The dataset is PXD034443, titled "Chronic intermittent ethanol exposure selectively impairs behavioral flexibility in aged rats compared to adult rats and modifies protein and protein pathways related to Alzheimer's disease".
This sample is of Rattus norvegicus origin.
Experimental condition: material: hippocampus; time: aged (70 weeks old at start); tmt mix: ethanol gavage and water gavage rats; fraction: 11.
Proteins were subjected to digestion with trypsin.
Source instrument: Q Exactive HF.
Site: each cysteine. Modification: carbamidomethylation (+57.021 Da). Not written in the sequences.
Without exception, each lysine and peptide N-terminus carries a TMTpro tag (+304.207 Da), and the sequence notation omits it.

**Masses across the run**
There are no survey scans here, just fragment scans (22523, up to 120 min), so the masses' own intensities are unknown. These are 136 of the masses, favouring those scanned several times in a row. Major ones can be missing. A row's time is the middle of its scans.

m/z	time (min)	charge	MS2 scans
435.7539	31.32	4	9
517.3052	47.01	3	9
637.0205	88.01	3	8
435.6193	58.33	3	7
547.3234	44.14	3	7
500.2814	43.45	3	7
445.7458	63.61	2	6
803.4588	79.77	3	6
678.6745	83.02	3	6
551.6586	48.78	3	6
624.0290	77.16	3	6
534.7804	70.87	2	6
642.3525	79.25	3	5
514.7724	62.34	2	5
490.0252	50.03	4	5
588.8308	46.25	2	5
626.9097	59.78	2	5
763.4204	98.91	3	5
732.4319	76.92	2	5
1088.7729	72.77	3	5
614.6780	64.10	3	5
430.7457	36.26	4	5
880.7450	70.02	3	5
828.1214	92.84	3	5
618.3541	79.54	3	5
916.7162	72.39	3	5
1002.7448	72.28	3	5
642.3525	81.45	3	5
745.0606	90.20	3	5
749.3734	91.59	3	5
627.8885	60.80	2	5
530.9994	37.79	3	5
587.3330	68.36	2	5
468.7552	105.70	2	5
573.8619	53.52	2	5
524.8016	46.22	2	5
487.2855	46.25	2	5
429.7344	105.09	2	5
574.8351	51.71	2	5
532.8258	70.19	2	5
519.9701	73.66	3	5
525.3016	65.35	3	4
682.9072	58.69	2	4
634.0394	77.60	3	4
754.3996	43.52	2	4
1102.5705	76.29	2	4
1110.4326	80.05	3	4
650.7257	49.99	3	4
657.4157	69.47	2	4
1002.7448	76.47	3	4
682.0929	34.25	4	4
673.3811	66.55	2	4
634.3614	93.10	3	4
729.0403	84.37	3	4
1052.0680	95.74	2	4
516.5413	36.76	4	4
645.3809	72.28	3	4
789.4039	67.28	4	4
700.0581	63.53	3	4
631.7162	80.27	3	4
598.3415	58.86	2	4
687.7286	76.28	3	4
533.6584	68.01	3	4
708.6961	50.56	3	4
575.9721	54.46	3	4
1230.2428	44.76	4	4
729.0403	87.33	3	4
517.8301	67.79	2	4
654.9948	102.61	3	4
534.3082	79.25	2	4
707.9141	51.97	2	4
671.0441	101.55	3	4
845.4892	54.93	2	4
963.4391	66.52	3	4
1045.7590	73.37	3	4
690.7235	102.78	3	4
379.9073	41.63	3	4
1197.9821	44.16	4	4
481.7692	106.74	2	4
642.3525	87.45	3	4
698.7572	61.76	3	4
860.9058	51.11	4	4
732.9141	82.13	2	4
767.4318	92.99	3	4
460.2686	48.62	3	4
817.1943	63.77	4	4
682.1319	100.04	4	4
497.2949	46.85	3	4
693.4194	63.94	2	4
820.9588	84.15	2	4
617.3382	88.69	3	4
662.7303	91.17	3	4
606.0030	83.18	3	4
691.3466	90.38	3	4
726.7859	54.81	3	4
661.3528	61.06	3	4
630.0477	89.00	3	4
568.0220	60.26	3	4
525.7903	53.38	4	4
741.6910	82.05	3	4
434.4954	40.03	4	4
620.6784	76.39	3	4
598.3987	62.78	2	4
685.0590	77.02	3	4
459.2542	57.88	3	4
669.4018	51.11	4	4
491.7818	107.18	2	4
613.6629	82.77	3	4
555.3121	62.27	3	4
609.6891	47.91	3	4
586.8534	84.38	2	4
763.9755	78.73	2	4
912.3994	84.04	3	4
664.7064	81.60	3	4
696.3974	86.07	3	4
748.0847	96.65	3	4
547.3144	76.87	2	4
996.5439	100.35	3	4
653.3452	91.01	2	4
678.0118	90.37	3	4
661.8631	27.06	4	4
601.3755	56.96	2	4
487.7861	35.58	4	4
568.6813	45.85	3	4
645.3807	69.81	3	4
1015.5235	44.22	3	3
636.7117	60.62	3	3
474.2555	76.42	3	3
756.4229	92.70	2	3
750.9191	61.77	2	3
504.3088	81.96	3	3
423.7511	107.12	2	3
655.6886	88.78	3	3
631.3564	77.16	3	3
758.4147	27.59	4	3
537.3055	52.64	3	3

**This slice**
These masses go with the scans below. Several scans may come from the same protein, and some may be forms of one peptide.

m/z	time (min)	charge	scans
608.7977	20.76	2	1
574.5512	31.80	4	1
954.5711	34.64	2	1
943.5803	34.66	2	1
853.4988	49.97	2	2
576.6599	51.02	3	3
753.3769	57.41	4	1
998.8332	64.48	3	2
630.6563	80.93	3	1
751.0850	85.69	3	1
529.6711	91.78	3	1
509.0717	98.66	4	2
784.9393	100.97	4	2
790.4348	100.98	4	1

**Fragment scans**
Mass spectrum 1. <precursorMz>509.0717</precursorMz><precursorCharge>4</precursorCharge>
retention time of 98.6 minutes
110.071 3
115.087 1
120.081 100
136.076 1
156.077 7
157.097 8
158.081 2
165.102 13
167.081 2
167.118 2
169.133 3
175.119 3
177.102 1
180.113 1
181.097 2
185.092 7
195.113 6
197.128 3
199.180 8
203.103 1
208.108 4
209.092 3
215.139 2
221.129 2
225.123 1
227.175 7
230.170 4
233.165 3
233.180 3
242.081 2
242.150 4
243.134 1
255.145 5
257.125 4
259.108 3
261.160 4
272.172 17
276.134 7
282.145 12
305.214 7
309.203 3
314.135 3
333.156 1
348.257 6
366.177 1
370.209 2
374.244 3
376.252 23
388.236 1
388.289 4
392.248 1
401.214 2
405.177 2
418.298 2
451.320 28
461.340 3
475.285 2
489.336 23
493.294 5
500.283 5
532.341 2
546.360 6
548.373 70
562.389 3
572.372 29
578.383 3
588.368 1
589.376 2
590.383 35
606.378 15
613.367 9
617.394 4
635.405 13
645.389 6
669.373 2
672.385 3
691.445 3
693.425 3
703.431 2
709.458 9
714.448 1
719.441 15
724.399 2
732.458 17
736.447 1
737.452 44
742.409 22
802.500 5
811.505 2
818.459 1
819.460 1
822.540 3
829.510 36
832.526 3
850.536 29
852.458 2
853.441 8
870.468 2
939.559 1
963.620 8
Putative peptide: ALTFLLLQPPSPK (confident)
Protein: WD repeat-containing protein 7 (Wdr7, Q9ERH3)
Ion assignments: 120.081 (imm(F)); 157.097 (internal-PS-CO); 167.081 (internal-PS-H2O); 167.118 (internal-PP-CO); 185.092 (internal-PS); 195.113 (internal-PP); 197.128 (internal-LT-H2O); 199.180 (internal-LL-CO); 215.139 (internal-LT); 227.175 (internal-LL); 233.165 (internal-FL-CO); 242.150 (internal-LQ); 261.160 (internal-FL); 282.145 (internal-PPS); 305.214 (whole tag); 309.203 (y3-H2O++); 348.257 (a1+); 374.244 (internal-FLL); 376.252 (b1+); 451.320 (y1+); 461.340 (a2+); 489.336 (b2+); 548.373 (y2+); 562.389 (a3+); 572.372 (b3-H2O+); 590.383 (b3+); 617.394 (y3-H2O+); 635.405 (y3+); 709.458 (a4+); 714.448 (y4-H2O+); 719.441 (b4-H2O+); 732.458 (y4+); 737.452 (b4+); 811.505 (y5-H2O+); 822.540 (a5+); 829.510 (y5+); 832.526 (b5-H2O+); 850.536 (b5+); 939.559 (y6-H2O+); 963.620 (b6+)

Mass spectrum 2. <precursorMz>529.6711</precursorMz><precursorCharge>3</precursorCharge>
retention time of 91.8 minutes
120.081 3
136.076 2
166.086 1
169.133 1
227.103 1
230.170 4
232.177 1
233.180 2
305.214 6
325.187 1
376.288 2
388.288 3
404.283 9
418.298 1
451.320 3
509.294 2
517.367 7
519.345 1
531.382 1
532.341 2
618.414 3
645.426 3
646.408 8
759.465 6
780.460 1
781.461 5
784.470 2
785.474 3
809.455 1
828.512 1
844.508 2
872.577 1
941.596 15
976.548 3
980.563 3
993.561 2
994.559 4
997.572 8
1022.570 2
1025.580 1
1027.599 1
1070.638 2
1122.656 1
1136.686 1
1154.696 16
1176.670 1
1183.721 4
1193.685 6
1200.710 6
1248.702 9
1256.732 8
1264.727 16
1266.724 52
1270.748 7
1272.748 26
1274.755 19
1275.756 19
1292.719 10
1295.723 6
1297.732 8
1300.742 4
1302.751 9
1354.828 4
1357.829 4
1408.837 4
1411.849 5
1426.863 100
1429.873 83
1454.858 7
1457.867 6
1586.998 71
Putative peptide: VIEILIEK plus a sodium ion in place of a proton (+21.982 Da), site not determined (tentative)
Protein: WD repeat-containing protein 7 (Wdr7, Q9ERH3), if the peptide is right
Ion assignments: 305.214 (whole tag); 376.288 (a1+); 404.283 (b1+); 451.320 (y1+); 517.367 (b2+); 618.414 (a3+); 646.408 (b3+); 828.512 (y4+); 872.577 (b5+); 941.596 (y5+); 1070.638 (y6+); 1136.686 (b7+); 1183.721 (y7+); 1586.998 (precursor+)

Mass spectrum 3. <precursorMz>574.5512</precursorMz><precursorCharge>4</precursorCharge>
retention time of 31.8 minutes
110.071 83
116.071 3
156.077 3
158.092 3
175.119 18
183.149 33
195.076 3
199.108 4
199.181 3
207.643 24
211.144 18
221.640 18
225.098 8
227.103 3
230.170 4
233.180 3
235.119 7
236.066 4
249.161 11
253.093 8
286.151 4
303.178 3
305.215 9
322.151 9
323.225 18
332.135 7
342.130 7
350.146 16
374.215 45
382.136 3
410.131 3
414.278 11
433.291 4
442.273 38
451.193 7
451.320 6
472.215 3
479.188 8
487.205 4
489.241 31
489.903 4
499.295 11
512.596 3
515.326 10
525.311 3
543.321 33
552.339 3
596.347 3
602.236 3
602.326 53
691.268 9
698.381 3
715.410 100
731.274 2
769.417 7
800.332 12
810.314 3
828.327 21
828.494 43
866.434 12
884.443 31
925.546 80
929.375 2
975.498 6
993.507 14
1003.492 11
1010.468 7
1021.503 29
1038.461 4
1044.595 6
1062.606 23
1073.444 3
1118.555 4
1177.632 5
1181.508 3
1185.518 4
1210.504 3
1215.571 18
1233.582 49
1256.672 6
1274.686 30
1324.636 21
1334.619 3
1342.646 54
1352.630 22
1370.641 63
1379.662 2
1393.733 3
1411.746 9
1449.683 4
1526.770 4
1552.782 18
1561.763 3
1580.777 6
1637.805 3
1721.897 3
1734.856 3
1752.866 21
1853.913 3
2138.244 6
Putative peptide: HTPEDHPDHPLLLDAQR (confident)
Protein: Rho guanine nucleotide exchange factor 17 (Arhgef17, A0A0G2JXT9)
Ion assignments: 110.071 (imm(H)); 158.092 (y1-NH3+); 175.119 (y1+); 183.149 (internal-PL-CO); 199.108 (internal-TP); 211.144 (internal-PL); 221.640 (b1++); 225.098 (internal-DH-CO); 227.103 (internal-PE); 235.119 (internal-HP); 253.093 (internal-DH); 286.151 (y2-NH3+); 303.178 (y2+); 305.215 (whole tag); 342.130 (internal-PED); 350.146 (internal-DHP); 374.215 (y3+); 382.136 (internal-EDH); 414.278 (a1+); 442.273 (b1+); 472.215 (y4-NH3+); 479.188 (internal-PEDH); 487.205 (internal-HPDH); 489.241 (y4+); 489.903 (b10+++); 515.326 (a2+); 525.311 (b2-H2O+); 543.321 (b2+); 552.339 (internal-PLLLD); 602.326 (y5+); 691.268 (internal-PEDHPD); 698.381 (y6-NH3+); 715.410 (y6+); 769.417 (b4+); 828.494 (y7+); 866.434 (b5-H2O+); 884.443 (b5+); 925.546 (y8+); 993.507 (a6+); 1003.492 (b6-H2O+); 1021.503 (b6+); 1044.595 (y9-H2O+); 1062.606 (y9+); 1118.555 (b7+); 1177.632 (y10+); 1215.571 (b8-H2O+); 1233.582 (b8+); 1256.672 (y11-H2O+); 1274.686 (y11+); 1342.646 (a9+); 1352.630 (b9-H2O+); 1370.641 (b9+); 1393.733 (y12-H2O+); 1411.746 (y12+); 1449.683 (b10-H2O+); 1526.770 (y13+); 1552.782 (a11+); 1580.777 (b11+); 1637.805 (y14-H2O+); 1734.856 (y15-H2O+); 1752.866 (y15+); 1853.913 (y16+)

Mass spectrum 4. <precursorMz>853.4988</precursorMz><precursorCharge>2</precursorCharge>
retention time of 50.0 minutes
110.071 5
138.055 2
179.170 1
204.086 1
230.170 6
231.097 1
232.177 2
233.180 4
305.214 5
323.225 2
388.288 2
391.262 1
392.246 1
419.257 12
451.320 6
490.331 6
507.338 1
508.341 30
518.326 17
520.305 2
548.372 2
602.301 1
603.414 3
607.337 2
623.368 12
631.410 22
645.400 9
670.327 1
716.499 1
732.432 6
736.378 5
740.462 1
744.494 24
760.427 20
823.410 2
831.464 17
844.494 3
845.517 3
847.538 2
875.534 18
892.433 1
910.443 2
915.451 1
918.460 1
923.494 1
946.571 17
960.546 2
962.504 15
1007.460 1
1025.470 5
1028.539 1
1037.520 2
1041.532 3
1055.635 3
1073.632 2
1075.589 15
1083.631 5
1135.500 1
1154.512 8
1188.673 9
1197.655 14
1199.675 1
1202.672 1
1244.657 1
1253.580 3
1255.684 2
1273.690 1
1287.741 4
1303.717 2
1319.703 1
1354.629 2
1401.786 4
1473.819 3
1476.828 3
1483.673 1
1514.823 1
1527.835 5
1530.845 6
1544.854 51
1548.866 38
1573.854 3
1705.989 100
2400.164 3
Putative peptide: NVILMAHDGK (confident)
Protein: WD repeat-containing protein 7 (Wdr7, Q9ERH3)
Ion assignments: 110.071 (imm(H)); 305.214 (whole tag); 391.262 (a1+); 419.257 (b1+); 451.320 (y1+); 490.331 (a2+); 508.341 (y2+); 518.326 (b2+); 603.414 (a3+); 623.368 (y3+); 631.410 (b3+); 716.499 (a4+); 744.494 (b4+); 760.427 (y4+); 831.464 (y5+); 844.494 (precursor-H2O++); 847.538 (a5+); 875.534 (b5+); 946.571 (b6+); 962.504 (y6+); 1055.635 (a7+); 1075.589 (y7+); 1083.631 (b7+); 1188.673 (y8+); 1255.684 (b9+); 1287.741 (y9+); 1705.989 (precursor+)

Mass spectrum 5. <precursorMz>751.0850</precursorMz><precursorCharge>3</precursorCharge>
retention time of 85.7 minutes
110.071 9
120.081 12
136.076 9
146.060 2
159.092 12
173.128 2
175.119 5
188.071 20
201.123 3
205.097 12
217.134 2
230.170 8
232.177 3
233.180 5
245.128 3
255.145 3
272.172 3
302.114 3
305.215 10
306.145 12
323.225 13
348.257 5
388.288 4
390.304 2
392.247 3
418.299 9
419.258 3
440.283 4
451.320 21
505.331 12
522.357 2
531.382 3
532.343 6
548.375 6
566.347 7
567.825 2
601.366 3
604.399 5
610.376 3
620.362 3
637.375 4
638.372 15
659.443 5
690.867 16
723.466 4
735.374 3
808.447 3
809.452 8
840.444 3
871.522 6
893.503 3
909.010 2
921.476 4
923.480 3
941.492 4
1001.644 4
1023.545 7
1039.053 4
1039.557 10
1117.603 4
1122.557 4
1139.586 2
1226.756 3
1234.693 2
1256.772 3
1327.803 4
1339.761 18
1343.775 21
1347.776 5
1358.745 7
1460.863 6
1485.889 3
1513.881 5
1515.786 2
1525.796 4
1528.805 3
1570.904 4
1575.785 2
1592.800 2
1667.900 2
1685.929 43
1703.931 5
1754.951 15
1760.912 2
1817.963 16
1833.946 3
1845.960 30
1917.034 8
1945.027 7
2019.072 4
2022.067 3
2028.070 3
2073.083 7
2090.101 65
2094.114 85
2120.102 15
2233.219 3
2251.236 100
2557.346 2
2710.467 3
Putative peptide: LLQPDLQPVSASQLYPR and a sodium ion in place of a proton (+21.982 Da), position not fixed by the fragments (tentative)
Protein: Isoform 2 of Dynactin subunit 4 (Dctn4, Q9QUR2-2) (or a close relative), if the peptide is right
Ion assignments: 136.076 (imm(Y)); 175.119 (y1+); 255.145 (y2-NH3+); 272.172 (y2+); 305.215 (whole tag); 390.304 (a1+); 418.299 (b1+); 531.382 (b2+); 659.443 (b3+); 893.503 (b5+); 921.476 (y8+); 1117.603 (y10+); 1358.745 (y12+); 1575.785 (y14-NH3+); 1592.800 (y14+); 1685.929 (b13-H2O+); 1703.931 (b13+); 1833.946 (y16+); 2251.236 (precursor+)

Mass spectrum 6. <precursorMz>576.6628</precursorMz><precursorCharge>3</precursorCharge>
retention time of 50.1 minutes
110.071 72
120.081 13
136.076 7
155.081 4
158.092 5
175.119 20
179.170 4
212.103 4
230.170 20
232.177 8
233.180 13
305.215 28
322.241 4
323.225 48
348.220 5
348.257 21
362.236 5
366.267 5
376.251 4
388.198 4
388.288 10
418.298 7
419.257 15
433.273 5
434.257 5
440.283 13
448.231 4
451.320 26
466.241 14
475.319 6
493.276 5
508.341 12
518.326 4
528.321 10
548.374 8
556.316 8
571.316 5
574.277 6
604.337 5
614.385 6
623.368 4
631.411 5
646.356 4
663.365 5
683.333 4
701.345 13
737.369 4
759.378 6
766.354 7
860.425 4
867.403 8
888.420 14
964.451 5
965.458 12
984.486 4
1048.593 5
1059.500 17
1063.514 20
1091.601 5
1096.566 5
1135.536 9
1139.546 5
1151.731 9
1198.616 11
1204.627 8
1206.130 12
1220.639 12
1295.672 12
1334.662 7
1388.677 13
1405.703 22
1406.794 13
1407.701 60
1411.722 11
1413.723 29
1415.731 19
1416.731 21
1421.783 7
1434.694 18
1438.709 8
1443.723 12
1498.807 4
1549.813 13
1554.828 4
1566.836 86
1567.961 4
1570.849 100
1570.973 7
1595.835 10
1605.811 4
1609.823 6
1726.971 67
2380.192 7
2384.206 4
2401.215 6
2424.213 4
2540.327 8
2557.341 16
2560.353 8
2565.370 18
Putative peptide: NVILMAHDGK with a sodium ion in place of a proton (+21.982 Da) (unlocalised) (tentative)
Protein: WD repeat-containing protein 7 (Wdr7, Q9ERH3), if the peptide is right
Ion assignments: 110.071 (imm(H)); 305.215 (whole tag); 419.257 (b1+); 451.320 (y1+); 508.341 (y2+); 518.326 (b2+); 614.385 (b3-NH3+); 631.411 (b3+); 646.356 (y9-H2O++); 984.486 (y6+); 1220.639 (b8+)

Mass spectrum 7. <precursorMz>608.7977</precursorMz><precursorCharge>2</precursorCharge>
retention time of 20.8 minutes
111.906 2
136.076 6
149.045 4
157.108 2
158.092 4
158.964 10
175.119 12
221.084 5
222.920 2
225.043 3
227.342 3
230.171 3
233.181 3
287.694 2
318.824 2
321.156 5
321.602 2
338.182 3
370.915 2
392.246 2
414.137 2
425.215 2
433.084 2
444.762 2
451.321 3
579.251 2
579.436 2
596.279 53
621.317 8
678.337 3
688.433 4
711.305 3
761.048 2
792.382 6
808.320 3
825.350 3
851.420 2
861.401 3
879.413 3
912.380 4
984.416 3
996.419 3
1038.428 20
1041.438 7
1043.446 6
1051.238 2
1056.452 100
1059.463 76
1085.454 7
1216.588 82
Putative peptide: SNDGNSYR (confident)
Protein: NADH dehydrogenase [ubiquinone] 1 alpha subcomplex subunit 10, mitochondrial (Ndufa10, Q561S0)
Ion assignments: 136.076 (imm(Y)); 157.108 (y1-H2O+); 158.092 (y1-NH3+); 175.119 (y1+); 321.156 (y2-NH3+); 338.182 (y2+); 392.246 (b1+); 425.215 (y3+); 579.251 (y5-NH3+); 596.279 (y5+); 621.317 (b3+); 678.337 (b4+); 711.305 (y6+); 792.382 (b5+); 808.320 (y7-NH3+); 825.350 (y7+); 851.420 (a6+); 861.401 (b6-H2O+); 879.413 (b6+); 1216.588 (precursor+)

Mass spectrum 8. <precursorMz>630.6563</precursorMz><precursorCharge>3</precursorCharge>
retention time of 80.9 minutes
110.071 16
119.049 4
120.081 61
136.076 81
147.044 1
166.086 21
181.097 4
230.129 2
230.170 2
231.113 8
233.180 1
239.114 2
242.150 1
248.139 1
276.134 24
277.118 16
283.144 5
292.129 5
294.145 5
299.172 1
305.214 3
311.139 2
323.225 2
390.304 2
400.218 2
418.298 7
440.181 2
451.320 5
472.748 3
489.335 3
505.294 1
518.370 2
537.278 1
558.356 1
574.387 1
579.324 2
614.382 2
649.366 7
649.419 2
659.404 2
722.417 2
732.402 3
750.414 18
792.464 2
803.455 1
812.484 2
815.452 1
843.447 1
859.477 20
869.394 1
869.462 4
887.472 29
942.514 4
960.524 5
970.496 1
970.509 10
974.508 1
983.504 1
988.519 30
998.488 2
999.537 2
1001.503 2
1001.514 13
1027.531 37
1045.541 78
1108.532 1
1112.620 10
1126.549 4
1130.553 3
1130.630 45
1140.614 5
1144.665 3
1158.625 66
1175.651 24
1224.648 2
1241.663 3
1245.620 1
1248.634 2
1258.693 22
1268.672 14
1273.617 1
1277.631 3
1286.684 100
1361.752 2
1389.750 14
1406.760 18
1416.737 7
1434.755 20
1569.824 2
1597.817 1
Putative peptide: LACTHTGIQFYQF (confident)
Protein: WD repeat-containing protein 7 (Wdr7, Q9ERH3)
Ion assignments: 110.071 (imm(H)); 120.081 (imm(F)); 136.076 (imm(Y)); 166.086 (y1+); 239.114 (internal-TH); 242.150 (internal-IQ); 276.134 (y2-H2O+); 277.118 (y2-NH3+); 283.144 (internal-FY-CO); 292.129 (internal-YQ); 294.145 (y2+); 299.172 (internal-GIQ); 305.214 (whole tag); 311.139 (internal-FY); 390.304 (a1+); 400.218 (internal-TGIQ); 418.298 (b1+); 440.181 (y3-NH3+); 489.335 (b2+); 649.366 (b3+); 722.417 (a4+); 732.402 (b4-H2O+); 750.414 (b4+); 859.477 (a5+); 869.462 (b5-H2O+); 887.472 (b5+); 960.524 (a6+); 970.509 (b6-H2O+); 988.519 (b6+); 1027.531 (b7-H2O+); 1045.541 (b7+); 1130.630 (a8+); 1140.614 (b8-H2O+); 1158.625 (b8+); 1258.693 (a9+); 1268.672 (b9-H2O+); 1286.684 (b9+); 1416.737 (b10-NH3+)

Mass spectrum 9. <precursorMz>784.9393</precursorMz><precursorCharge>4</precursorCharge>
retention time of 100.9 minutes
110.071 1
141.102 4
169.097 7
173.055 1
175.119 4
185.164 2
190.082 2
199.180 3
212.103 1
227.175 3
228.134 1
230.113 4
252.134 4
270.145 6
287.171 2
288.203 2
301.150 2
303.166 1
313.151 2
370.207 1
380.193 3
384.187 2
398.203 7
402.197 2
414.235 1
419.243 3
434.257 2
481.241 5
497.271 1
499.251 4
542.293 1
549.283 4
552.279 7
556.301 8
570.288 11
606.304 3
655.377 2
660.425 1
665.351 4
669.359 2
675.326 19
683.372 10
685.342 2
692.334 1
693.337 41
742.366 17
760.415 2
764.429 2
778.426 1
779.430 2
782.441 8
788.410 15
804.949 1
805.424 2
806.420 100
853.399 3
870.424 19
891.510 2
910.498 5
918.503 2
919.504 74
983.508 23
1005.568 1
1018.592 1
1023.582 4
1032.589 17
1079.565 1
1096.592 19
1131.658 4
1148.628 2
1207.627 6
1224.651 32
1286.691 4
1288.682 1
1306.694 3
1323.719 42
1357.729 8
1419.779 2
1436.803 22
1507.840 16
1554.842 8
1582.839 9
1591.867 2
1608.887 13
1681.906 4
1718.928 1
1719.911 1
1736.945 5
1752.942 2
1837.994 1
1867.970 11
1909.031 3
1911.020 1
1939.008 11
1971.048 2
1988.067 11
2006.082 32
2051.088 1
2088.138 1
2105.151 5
Putative peptide: EDGSIIIVPATQTAIVQLLQGEHMLR (confident)
Protein: WD repeat-containing protein 7 (Wdr7, Q9ERH3)
Ion assignments: 110.071 (imm(H)); 141.102 (internal-PA-CO); 169.097 (internal-PA); 173.055 (internal-DG); 175.119 (y1+); 199.180 (internal-II-CO); 212.103 (internal-TQ-H2O); 227.175 (internal-II); 228.134 (internal-VQ); 230.113 (internal-TQ); 270.145 (y4-NH3++); 288.203 (y2+); 301.150 (internal-ATQ); 398.203 (internal-PATQ); 402.197 (internal-ATQT); 414.235 (internal-QTAI); 419.243 (y3+); 434.257 (b1+); 499.251 (internal-PATQT); 549.283 (b2+); 556.301 (y4+); 570.288 (internal-PATQTA); 606.304 (b3+); 669.359 (y18+++); 675.326 (b4-H2O+); 685.342 (y5+); 693.337 (b4+); 742.366 (y6+); 778.426 (a5+); 788.410 (b5-H2O+); 804.949 (y14++); 806.420 (b5+); 853.399 (y7-NH3+); 870.424 (y7+); 891.510 (a6+); 910.498 (y16-H2O++); 919.504 (b6+); 983.508 (y8+); 1032.589 (b7+); 1079.565 (y9-NH3+); 1096.592 (y9+); 1131.658 (b8+); 1207.627 (y10-NH3+); 1224.651 (y10+); 1306.694 (y11-NH3+); 1323.719 (y11+); 1419.779 (y12-NH3+); 1436.803 (y12+); 1507.840 (y13+); 1591.867 (y14-NH3+); 1608.887 (y14+); 1718.928 (y15-H2O+); 1719.911 (y15-NH3+); 1736.945 (y15+); 1837.994 (y16+); 1909.031 (y17+); 1988.067 (y18-H2O+); 2006.082 (y18+); 2088.138 (y19-NH3+); 2105.151 (y19+)

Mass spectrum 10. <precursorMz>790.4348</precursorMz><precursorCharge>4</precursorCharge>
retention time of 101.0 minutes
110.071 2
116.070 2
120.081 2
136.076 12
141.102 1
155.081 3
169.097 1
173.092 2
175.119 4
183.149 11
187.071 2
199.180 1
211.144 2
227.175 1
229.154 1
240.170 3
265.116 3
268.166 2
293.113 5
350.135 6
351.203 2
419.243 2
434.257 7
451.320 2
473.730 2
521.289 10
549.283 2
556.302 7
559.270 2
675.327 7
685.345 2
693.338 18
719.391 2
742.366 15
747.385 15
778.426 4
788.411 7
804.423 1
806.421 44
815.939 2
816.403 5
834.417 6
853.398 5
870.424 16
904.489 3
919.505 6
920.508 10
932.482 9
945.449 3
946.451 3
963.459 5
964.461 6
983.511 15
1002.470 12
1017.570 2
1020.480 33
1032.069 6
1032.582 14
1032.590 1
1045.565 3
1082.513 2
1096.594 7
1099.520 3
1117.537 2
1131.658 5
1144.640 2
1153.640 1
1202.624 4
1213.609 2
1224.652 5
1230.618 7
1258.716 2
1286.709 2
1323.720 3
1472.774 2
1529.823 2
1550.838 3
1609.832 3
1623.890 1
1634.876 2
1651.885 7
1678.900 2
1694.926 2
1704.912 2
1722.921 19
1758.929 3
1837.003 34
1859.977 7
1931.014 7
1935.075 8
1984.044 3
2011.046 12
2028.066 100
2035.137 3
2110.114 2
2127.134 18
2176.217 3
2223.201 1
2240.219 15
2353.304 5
Putative peptide: unidentified

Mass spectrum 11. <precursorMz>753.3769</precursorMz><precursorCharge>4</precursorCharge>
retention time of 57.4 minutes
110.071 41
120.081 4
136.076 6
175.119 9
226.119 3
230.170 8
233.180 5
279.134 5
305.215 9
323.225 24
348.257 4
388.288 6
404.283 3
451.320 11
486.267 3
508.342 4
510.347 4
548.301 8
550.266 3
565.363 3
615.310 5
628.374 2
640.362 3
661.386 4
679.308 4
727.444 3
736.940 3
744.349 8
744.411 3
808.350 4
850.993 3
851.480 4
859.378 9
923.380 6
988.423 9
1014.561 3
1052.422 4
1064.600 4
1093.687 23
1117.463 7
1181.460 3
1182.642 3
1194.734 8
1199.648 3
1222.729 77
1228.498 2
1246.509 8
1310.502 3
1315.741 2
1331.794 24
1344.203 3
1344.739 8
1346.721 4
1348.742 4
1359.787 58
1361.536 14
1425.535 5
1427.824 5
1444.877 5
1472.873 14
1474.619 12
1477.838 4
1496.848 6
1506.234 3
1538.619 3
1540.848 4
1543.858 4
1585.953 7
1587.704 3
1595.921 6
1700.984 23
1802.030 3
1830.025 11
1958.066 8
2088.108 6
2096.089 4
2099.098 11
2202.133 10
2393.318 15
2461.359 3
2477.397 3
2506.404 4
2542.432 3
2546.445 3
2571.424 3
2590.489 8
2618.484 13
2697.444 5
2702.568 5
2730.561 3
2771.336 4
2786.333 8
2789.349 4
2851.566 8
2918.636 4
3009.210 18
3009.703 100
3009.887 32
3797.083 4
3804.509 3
Putative peptide: ENIKEHLLDEEEDEEEVM[Oxidation]R (confident)
Protein: WD repeat-containing protein 7 (Wdr7, Q9ERH3)
Ion assignments: 110.071 (imm(H)); 175.119 (y1+); 305.215 (whole tag); 486.267 (y4-CH4SO+); 548.301 (b2+); 550.266 (y4+); 615.310 (y5-CH4SO+); 661.386 (b3+); 679.308 (y5+); 736.940 (b7++); 744.349 (y6-CH4SO+); 808.350 (y6+); 850.993 (b9++); 859.378 (y7-CH4SO+); 923.380 (y7+); 988.423 (y8-CH4SO+); 1052.422 (y8+); 1093.687 (b4+); 1117.463 (y9-CH4SO+); 1181.460 (y9+); 1194.734 (a5+); 1222.729 (b5+); 1246.509 (y10-CH4SO+); 1310.502 (y10+); 1331.794 (a6+); 1359.787 (b6+); 1361.536 (y11-CH4SO+); 1425.535 (y11+); 1444.877 (a7+); 1472.873 (b7+); 1474.619 (y12-CH4SO+); 1538.619 (y12+); 1585.953 (b8+); 1587.704 (y13-CH4SO+); 1700.984 (b9+); 1802.030 (a10+); 1830.025 (b10+); 2088.108 (b12+)

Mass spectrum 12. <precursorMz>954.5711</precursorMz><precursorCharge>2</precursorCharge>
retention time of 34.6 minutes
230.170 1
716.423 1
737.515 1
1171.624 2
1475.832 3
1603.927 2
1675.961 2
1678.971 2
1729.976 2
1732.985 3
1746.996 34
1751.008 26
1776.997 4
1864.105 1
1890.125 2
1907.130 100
Putative peptide: KGPATESVGK with a sodium ion in place of a proton (+21.982 Da); the site is not settled (tentative)
Protein: WD repeat-containing protein 7 (Wdr7, Q9ERH3), if the peptide is right
Ion assignments: 737.515 (b1+); 1171.624 (y9+)

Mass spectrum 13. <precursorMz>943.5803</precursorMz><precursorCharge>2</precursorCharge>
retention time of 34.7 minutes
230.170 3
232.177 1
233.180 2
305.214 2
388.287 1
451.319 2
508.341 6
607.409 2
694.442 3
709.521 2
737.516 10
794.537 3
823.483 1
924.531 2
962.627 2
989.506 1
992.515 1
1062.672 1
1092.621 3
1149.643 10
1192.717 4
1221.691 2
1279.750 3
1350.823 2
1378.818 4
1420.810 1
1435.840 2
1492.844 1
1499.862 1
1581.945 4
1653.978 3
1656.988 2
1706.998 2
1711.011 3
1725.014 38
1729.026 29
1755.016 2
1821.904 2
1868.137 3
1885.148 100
Putative peptide: KGPATESVGK (confident)
Protein: WD repeat-containing protein 7 (Wdr7, Q9ERH3)
Ion assignments: 305.214 (whole tag); 451.319 (y1+); 508.341 (y2+); 607.409 (y3+); 694.442 (y4+); 709.521 (a1+); 737.516 (b1+); 794.537 (b2+); 823.483 (y5+); 924.531 (y6+); 962.627 (b4+); 1092.621 (y8+); 1149.643 (y9+); 1192.717 (b6+); 1279.750 (b7+); 1350.823 (a8+); 1378.818 (b8+); 1435.840 (b9+)

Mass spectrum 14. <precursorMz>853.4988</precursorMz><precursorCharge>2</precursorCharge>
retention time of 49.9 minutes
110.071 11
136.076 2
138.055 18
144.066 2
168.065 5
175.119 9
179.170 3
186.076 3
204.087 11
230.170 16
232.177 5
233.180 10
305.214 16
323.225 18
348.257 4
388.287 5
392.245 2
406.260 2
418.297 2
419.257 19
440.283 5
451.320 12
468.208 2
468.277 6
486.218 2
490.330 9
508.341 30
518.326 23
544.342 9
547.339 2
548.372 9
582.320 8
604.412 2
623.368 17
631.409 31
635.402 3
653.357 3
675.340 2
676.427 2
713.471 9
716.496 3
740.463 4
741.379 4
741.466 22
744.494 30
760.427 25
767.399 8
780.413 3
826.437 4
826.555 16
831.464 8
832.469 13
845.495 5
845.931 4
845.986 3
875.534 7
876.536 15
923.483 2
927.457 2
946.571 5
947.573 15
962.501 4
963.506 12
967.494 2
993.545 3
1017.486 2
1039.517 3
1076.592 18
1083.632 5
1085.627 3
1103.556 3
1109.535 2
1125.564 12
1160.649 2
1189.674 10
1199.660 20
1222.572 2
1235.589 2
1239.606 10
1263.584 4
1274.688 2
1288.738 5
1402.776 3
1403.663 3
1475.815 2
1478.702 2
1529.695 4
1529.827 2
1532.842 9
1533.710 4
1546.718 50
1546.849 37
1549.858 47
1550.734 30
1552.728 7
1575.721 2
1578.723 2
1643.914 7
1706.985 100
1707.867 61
The same precursor as scan 4 and at about the same time. The peaks in common include that scan's b6+, b7+, y1+, y2+, y3+, y4+, y5+ and y6+.
Putative peptide: NVILMAHDGK (confident)
Protein: WD repeat-containing protein 7 (Wdr7, Q9ERH3)
Ion assignments: 110.071 (imm(H)); 305.214 (whole tag); 419.257 (b1+); 451.320 (y1+); 490.330 (a2+); 508.341 (y2+); 518.326 (b2+); 623.368 (y3+); 631.409 (b3+); 716.496 (a4+); 744.494 (b4+); 760.427 (y4+); 831.464 (y5+); 875.534 (b5+); 946.571 (b6+); 962.501 (y6+); 1083.632 (b7+)

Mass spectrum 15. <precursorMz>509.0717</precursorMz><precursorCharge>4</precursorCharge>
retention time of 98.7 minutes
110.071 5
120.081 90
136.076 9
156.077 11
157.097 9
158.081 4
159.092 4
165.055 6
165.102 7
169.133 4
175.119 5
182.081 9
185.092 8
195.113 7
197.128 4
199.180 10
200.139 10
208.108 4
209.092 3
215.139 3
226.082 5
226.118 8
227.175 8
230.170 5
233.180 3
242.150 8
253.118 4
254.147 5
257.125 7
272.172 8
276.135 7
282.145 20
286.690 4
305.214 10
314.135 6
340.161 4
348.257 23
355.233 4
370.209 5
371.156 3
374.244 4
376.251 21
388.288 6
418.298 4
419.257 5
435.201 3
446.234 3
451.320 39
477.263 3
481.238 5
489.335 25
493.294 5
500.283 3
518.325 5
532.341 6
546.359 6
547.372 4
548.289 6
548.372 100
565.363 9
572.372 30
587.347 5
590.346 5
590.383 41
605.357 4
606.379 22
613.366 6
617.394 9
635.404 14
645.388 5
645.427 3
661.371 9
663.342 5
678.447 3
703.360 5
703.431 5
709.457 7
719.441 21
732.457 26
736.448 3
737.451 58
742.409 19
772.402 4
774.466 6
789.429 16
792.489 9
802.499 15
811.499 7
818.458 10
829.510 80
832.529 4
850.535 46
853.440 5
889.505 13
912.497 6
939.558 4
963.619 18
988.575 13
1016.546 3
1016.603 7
Same precursor as scan 1 and at about the same time. The peaks in common include that scan's b4+, b5+, b6+, y1+, y2+, y3+, y4+ and y5+.
Putative peptide: ALTFLLLQPPSPK (confident)
Protein: WD repeat-containing protein 7 (Wdr7, Q9ERH3)
Ion assignments: 120.081 (imm(F)); 157.097 (internal-PS-CO); 185.092 (internal-PS); 195.113 (internal-PP); 197.128 (internal-LT-H2O); 199.180 (internal-LL-CO); 215.139 (internal-LT); 226.118 (internal-QP); 227.175 (internal-LL); 242.150 (internal-LQ); 282.145 (internal-PPS); 305.214 (whole tag); 348.257 (a1+); 355.233 (internal-LLQ); 374.244 (internal-FLL); 376.251 (b1+); 451.320 (y1+); 489.335 (b2+); 548.372 (y2+); 572.372 (b3-H2O+); 590.383 (b3+); 617.394 (y3-H2O+); 635.404 (y3+); 709.457 (a4+); 719.441 (b4-H2O+); 732.457 (y4+); 737.451 (b4+); 811.499 (y5-H2O+); 829.510 (y5+); 832.529 (b5-H2O+); 850.535 (b5+); 939.558 (y6-H2O+); 963.619 (b6+)

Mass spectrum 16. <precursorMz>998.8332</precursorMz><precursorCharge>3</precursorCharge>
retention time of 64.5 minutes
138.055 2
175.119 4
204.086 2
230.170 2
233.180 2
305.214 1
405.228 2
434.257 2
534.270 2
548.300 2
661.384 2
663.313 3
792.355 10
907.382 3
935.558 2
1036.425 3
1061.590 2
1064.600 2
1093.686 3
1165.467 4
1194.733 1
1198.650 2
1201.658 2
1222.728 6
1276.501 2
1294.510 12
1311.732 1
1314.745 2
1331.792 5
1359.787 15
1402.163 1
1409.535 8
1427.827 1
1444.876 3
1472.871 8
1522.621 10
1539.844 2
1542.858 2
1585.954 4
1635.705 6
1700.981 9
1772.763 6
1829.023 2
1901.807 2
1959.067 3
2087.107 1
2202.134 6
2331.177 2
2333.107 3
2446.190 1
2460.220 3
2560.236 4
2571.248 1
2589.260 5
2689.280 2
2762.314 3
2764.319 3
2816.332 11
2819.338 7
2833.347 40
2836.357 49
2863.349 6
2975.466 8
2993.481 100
Compared with scan 11, the neutral mass is about 16.00 Da lighter. Recurring here: scan 11's b3+, b4+, b5+, b6+, b7+, b8+, b9+ and y1+. Moved by the same mass: scan 11's y4+ to 534.270, y5+ to 663.313, y6+ to 792.355, y7+ to 907.382, y8+ to 1036.425.
Putative peptide: ENIKEHLLDEEEDEEEVMR (confident)
Protein: WD repeat-containing protein 7 (Wdr7, Q9ERH3)
Ion assignments: 175.119 (y1+); 305.214 (whole tag); 405.228 (y3+); 434.257 (b1+); 534.270 (y4+); 548.300 (b2+); 661.384 (b3+); 663.313 (y5+); 792.355 (y6+); 907.382 (y7+); 1036.425 (y8+); 1093.686 (b4+); 1165.467 (y9+); 1194.733 (a5+); 1222.728 (b5+); 1276.501 (y10-H2O+); 1294.510 (y10+); 1331.792 (a6+); 1359.787 (b6+); 1409.535 (y11+); 1444.876 (a7+); 1472.871 (b7+); 1522.621 (y12+); 1585.954 (b8+); 1635.705 (y13+); 1700.981 (b9+); 1772.763 (y14+); 1901.807 (y15+); 1959.067 (b11+)

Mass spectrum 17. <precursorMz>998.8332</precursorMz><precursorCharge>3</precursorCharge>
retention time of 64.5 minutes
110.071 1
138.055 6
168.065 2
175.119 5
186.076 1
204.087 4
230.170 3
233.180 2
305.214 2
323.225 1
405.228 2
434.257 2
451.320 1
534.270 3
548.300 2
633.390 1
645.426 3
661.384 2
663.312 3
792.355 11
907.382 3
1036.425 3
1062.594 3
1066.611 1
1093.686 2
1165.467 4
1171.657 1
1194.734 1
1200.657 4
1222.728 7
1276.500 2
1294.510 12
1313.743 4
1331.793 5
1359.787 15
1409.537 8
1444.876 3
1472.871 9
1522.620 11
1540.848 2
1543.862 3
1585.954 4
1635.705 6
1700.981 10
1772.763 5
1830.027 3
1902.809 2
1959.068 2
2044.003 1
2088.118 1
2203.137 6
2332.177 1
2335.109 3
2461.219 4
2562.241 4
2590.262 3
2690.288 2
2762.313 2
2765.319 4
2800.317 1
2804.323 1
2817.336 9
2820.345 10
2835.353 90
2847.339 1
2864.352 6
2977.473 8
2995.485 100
The same precursor as scan 16 and at about the same time. Recurring here: scan 16's y7+, y8+, y9+, y10+, y11+, y12+, y13+ and y14+.
Putative peptide: ENIKEHLLDEEEDEEEVMR (confident)
Protein: WD repeat-containing protein 7 (Wdr7, Q9ERH3)
Ion assignments: 110.071 (imm(H)); 175.119 (y1+); 305.214 (whole tag); 405.228 (y3+); 434.257 (b1+); 534.270 (y4+); 548.300 (b2+); 633.390 (a3+); 661.384 (b3+); 663.312 (y5+); 792.355 (y6+); 907.382 (y7+); 1036.425 (y8+); 1093.686 (b4+); 1165.467 (y9+); 1194.734 (a5+); 1222.728 (b5+); 1276.500 (y10-H2O+); 1294.510 (y10+); 1331.793 (a6+); 1359.787 (b6+); 1409.537 (y11+); 1444.876 (a7+); 1472.871 (b7+); 1522.620 (y12+); 1585.954 (b8+); 1635.705 (y13+); 1700.981 (b9+); 1772.763 (y14+); 1830.027 (b10+); 1959.068 (b11+); 2088.118 (b12+); 2203.137 (b13+); 2332.177 (b14+); 2461.219 (b15+); 2590.262 (b16+)

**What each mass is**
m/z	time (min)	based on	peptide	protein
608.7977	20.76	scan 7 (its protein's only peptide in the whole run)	SNDGNSYR	Ndufa10 (rests on one peptide)
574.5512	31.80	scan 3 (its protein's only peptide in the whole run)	HTPEDHPDHPLLLDAQR	Arhgef17 (rests on one peptide)
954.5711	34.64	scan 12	KGPATESVGK with a sodium ion in place of a proton (+21.982 Da) (unlocalised) (only a guess)	Wdr7, if the peptide is right
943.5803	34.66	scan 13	KGPATESVGK	Wdr7
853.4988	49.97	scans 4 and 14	NVILMAHDGK	Wdr7
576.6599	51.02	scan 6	NVILMAHDGK and a sodium ion in place of a proton (+21.982 Da), position not fixed by the fragments (only a guess)	Wdr7, if the peptide is right
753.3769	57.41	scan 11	ENIKEHLLDEEEDEEEVM[Oxidation]R	Wdr7
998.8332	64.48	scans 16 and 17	ENIKEHLLDEEEDEEEVMR	Wdr7
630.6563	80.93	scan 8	LACTHTGIQFYQF	Wdr7
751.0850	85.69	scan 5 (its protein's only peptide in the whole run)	LLQPDLQPVSASQLYPR with a sodium ion in place of a proton (+21.982 Da); the site is not settled (only a guess)	Dctn4 (or a close relative), if the peptide is right (rests on one peptide)
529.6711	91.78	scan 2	VIEILIEK with a sodium ion in place of a proton (+21.982 Da) (unlocalised) (only a guess)	Wdr7, if the peptide is right
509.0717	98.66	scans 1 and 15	ALTFLLLQPPSPK	Wdr7
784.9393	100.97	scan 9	EDGSIIIVPATQTAIVQLLQGEHMLR	Wdr7
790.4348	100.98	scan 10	not assigned	-

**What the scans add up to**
- Scans 1, 4, 8, 9, 11, 13, 14, 15, 16 and 17: 6 peptides of WD repeat-containing protein 7 (Wdr7, Q9ERH3). These scans cover residues 107-119, 426-451, 752-770, 868-877, 1176-1188 and 1473-1482 of its 1488 residues. Scans 2, 6 and 12 may belong here too.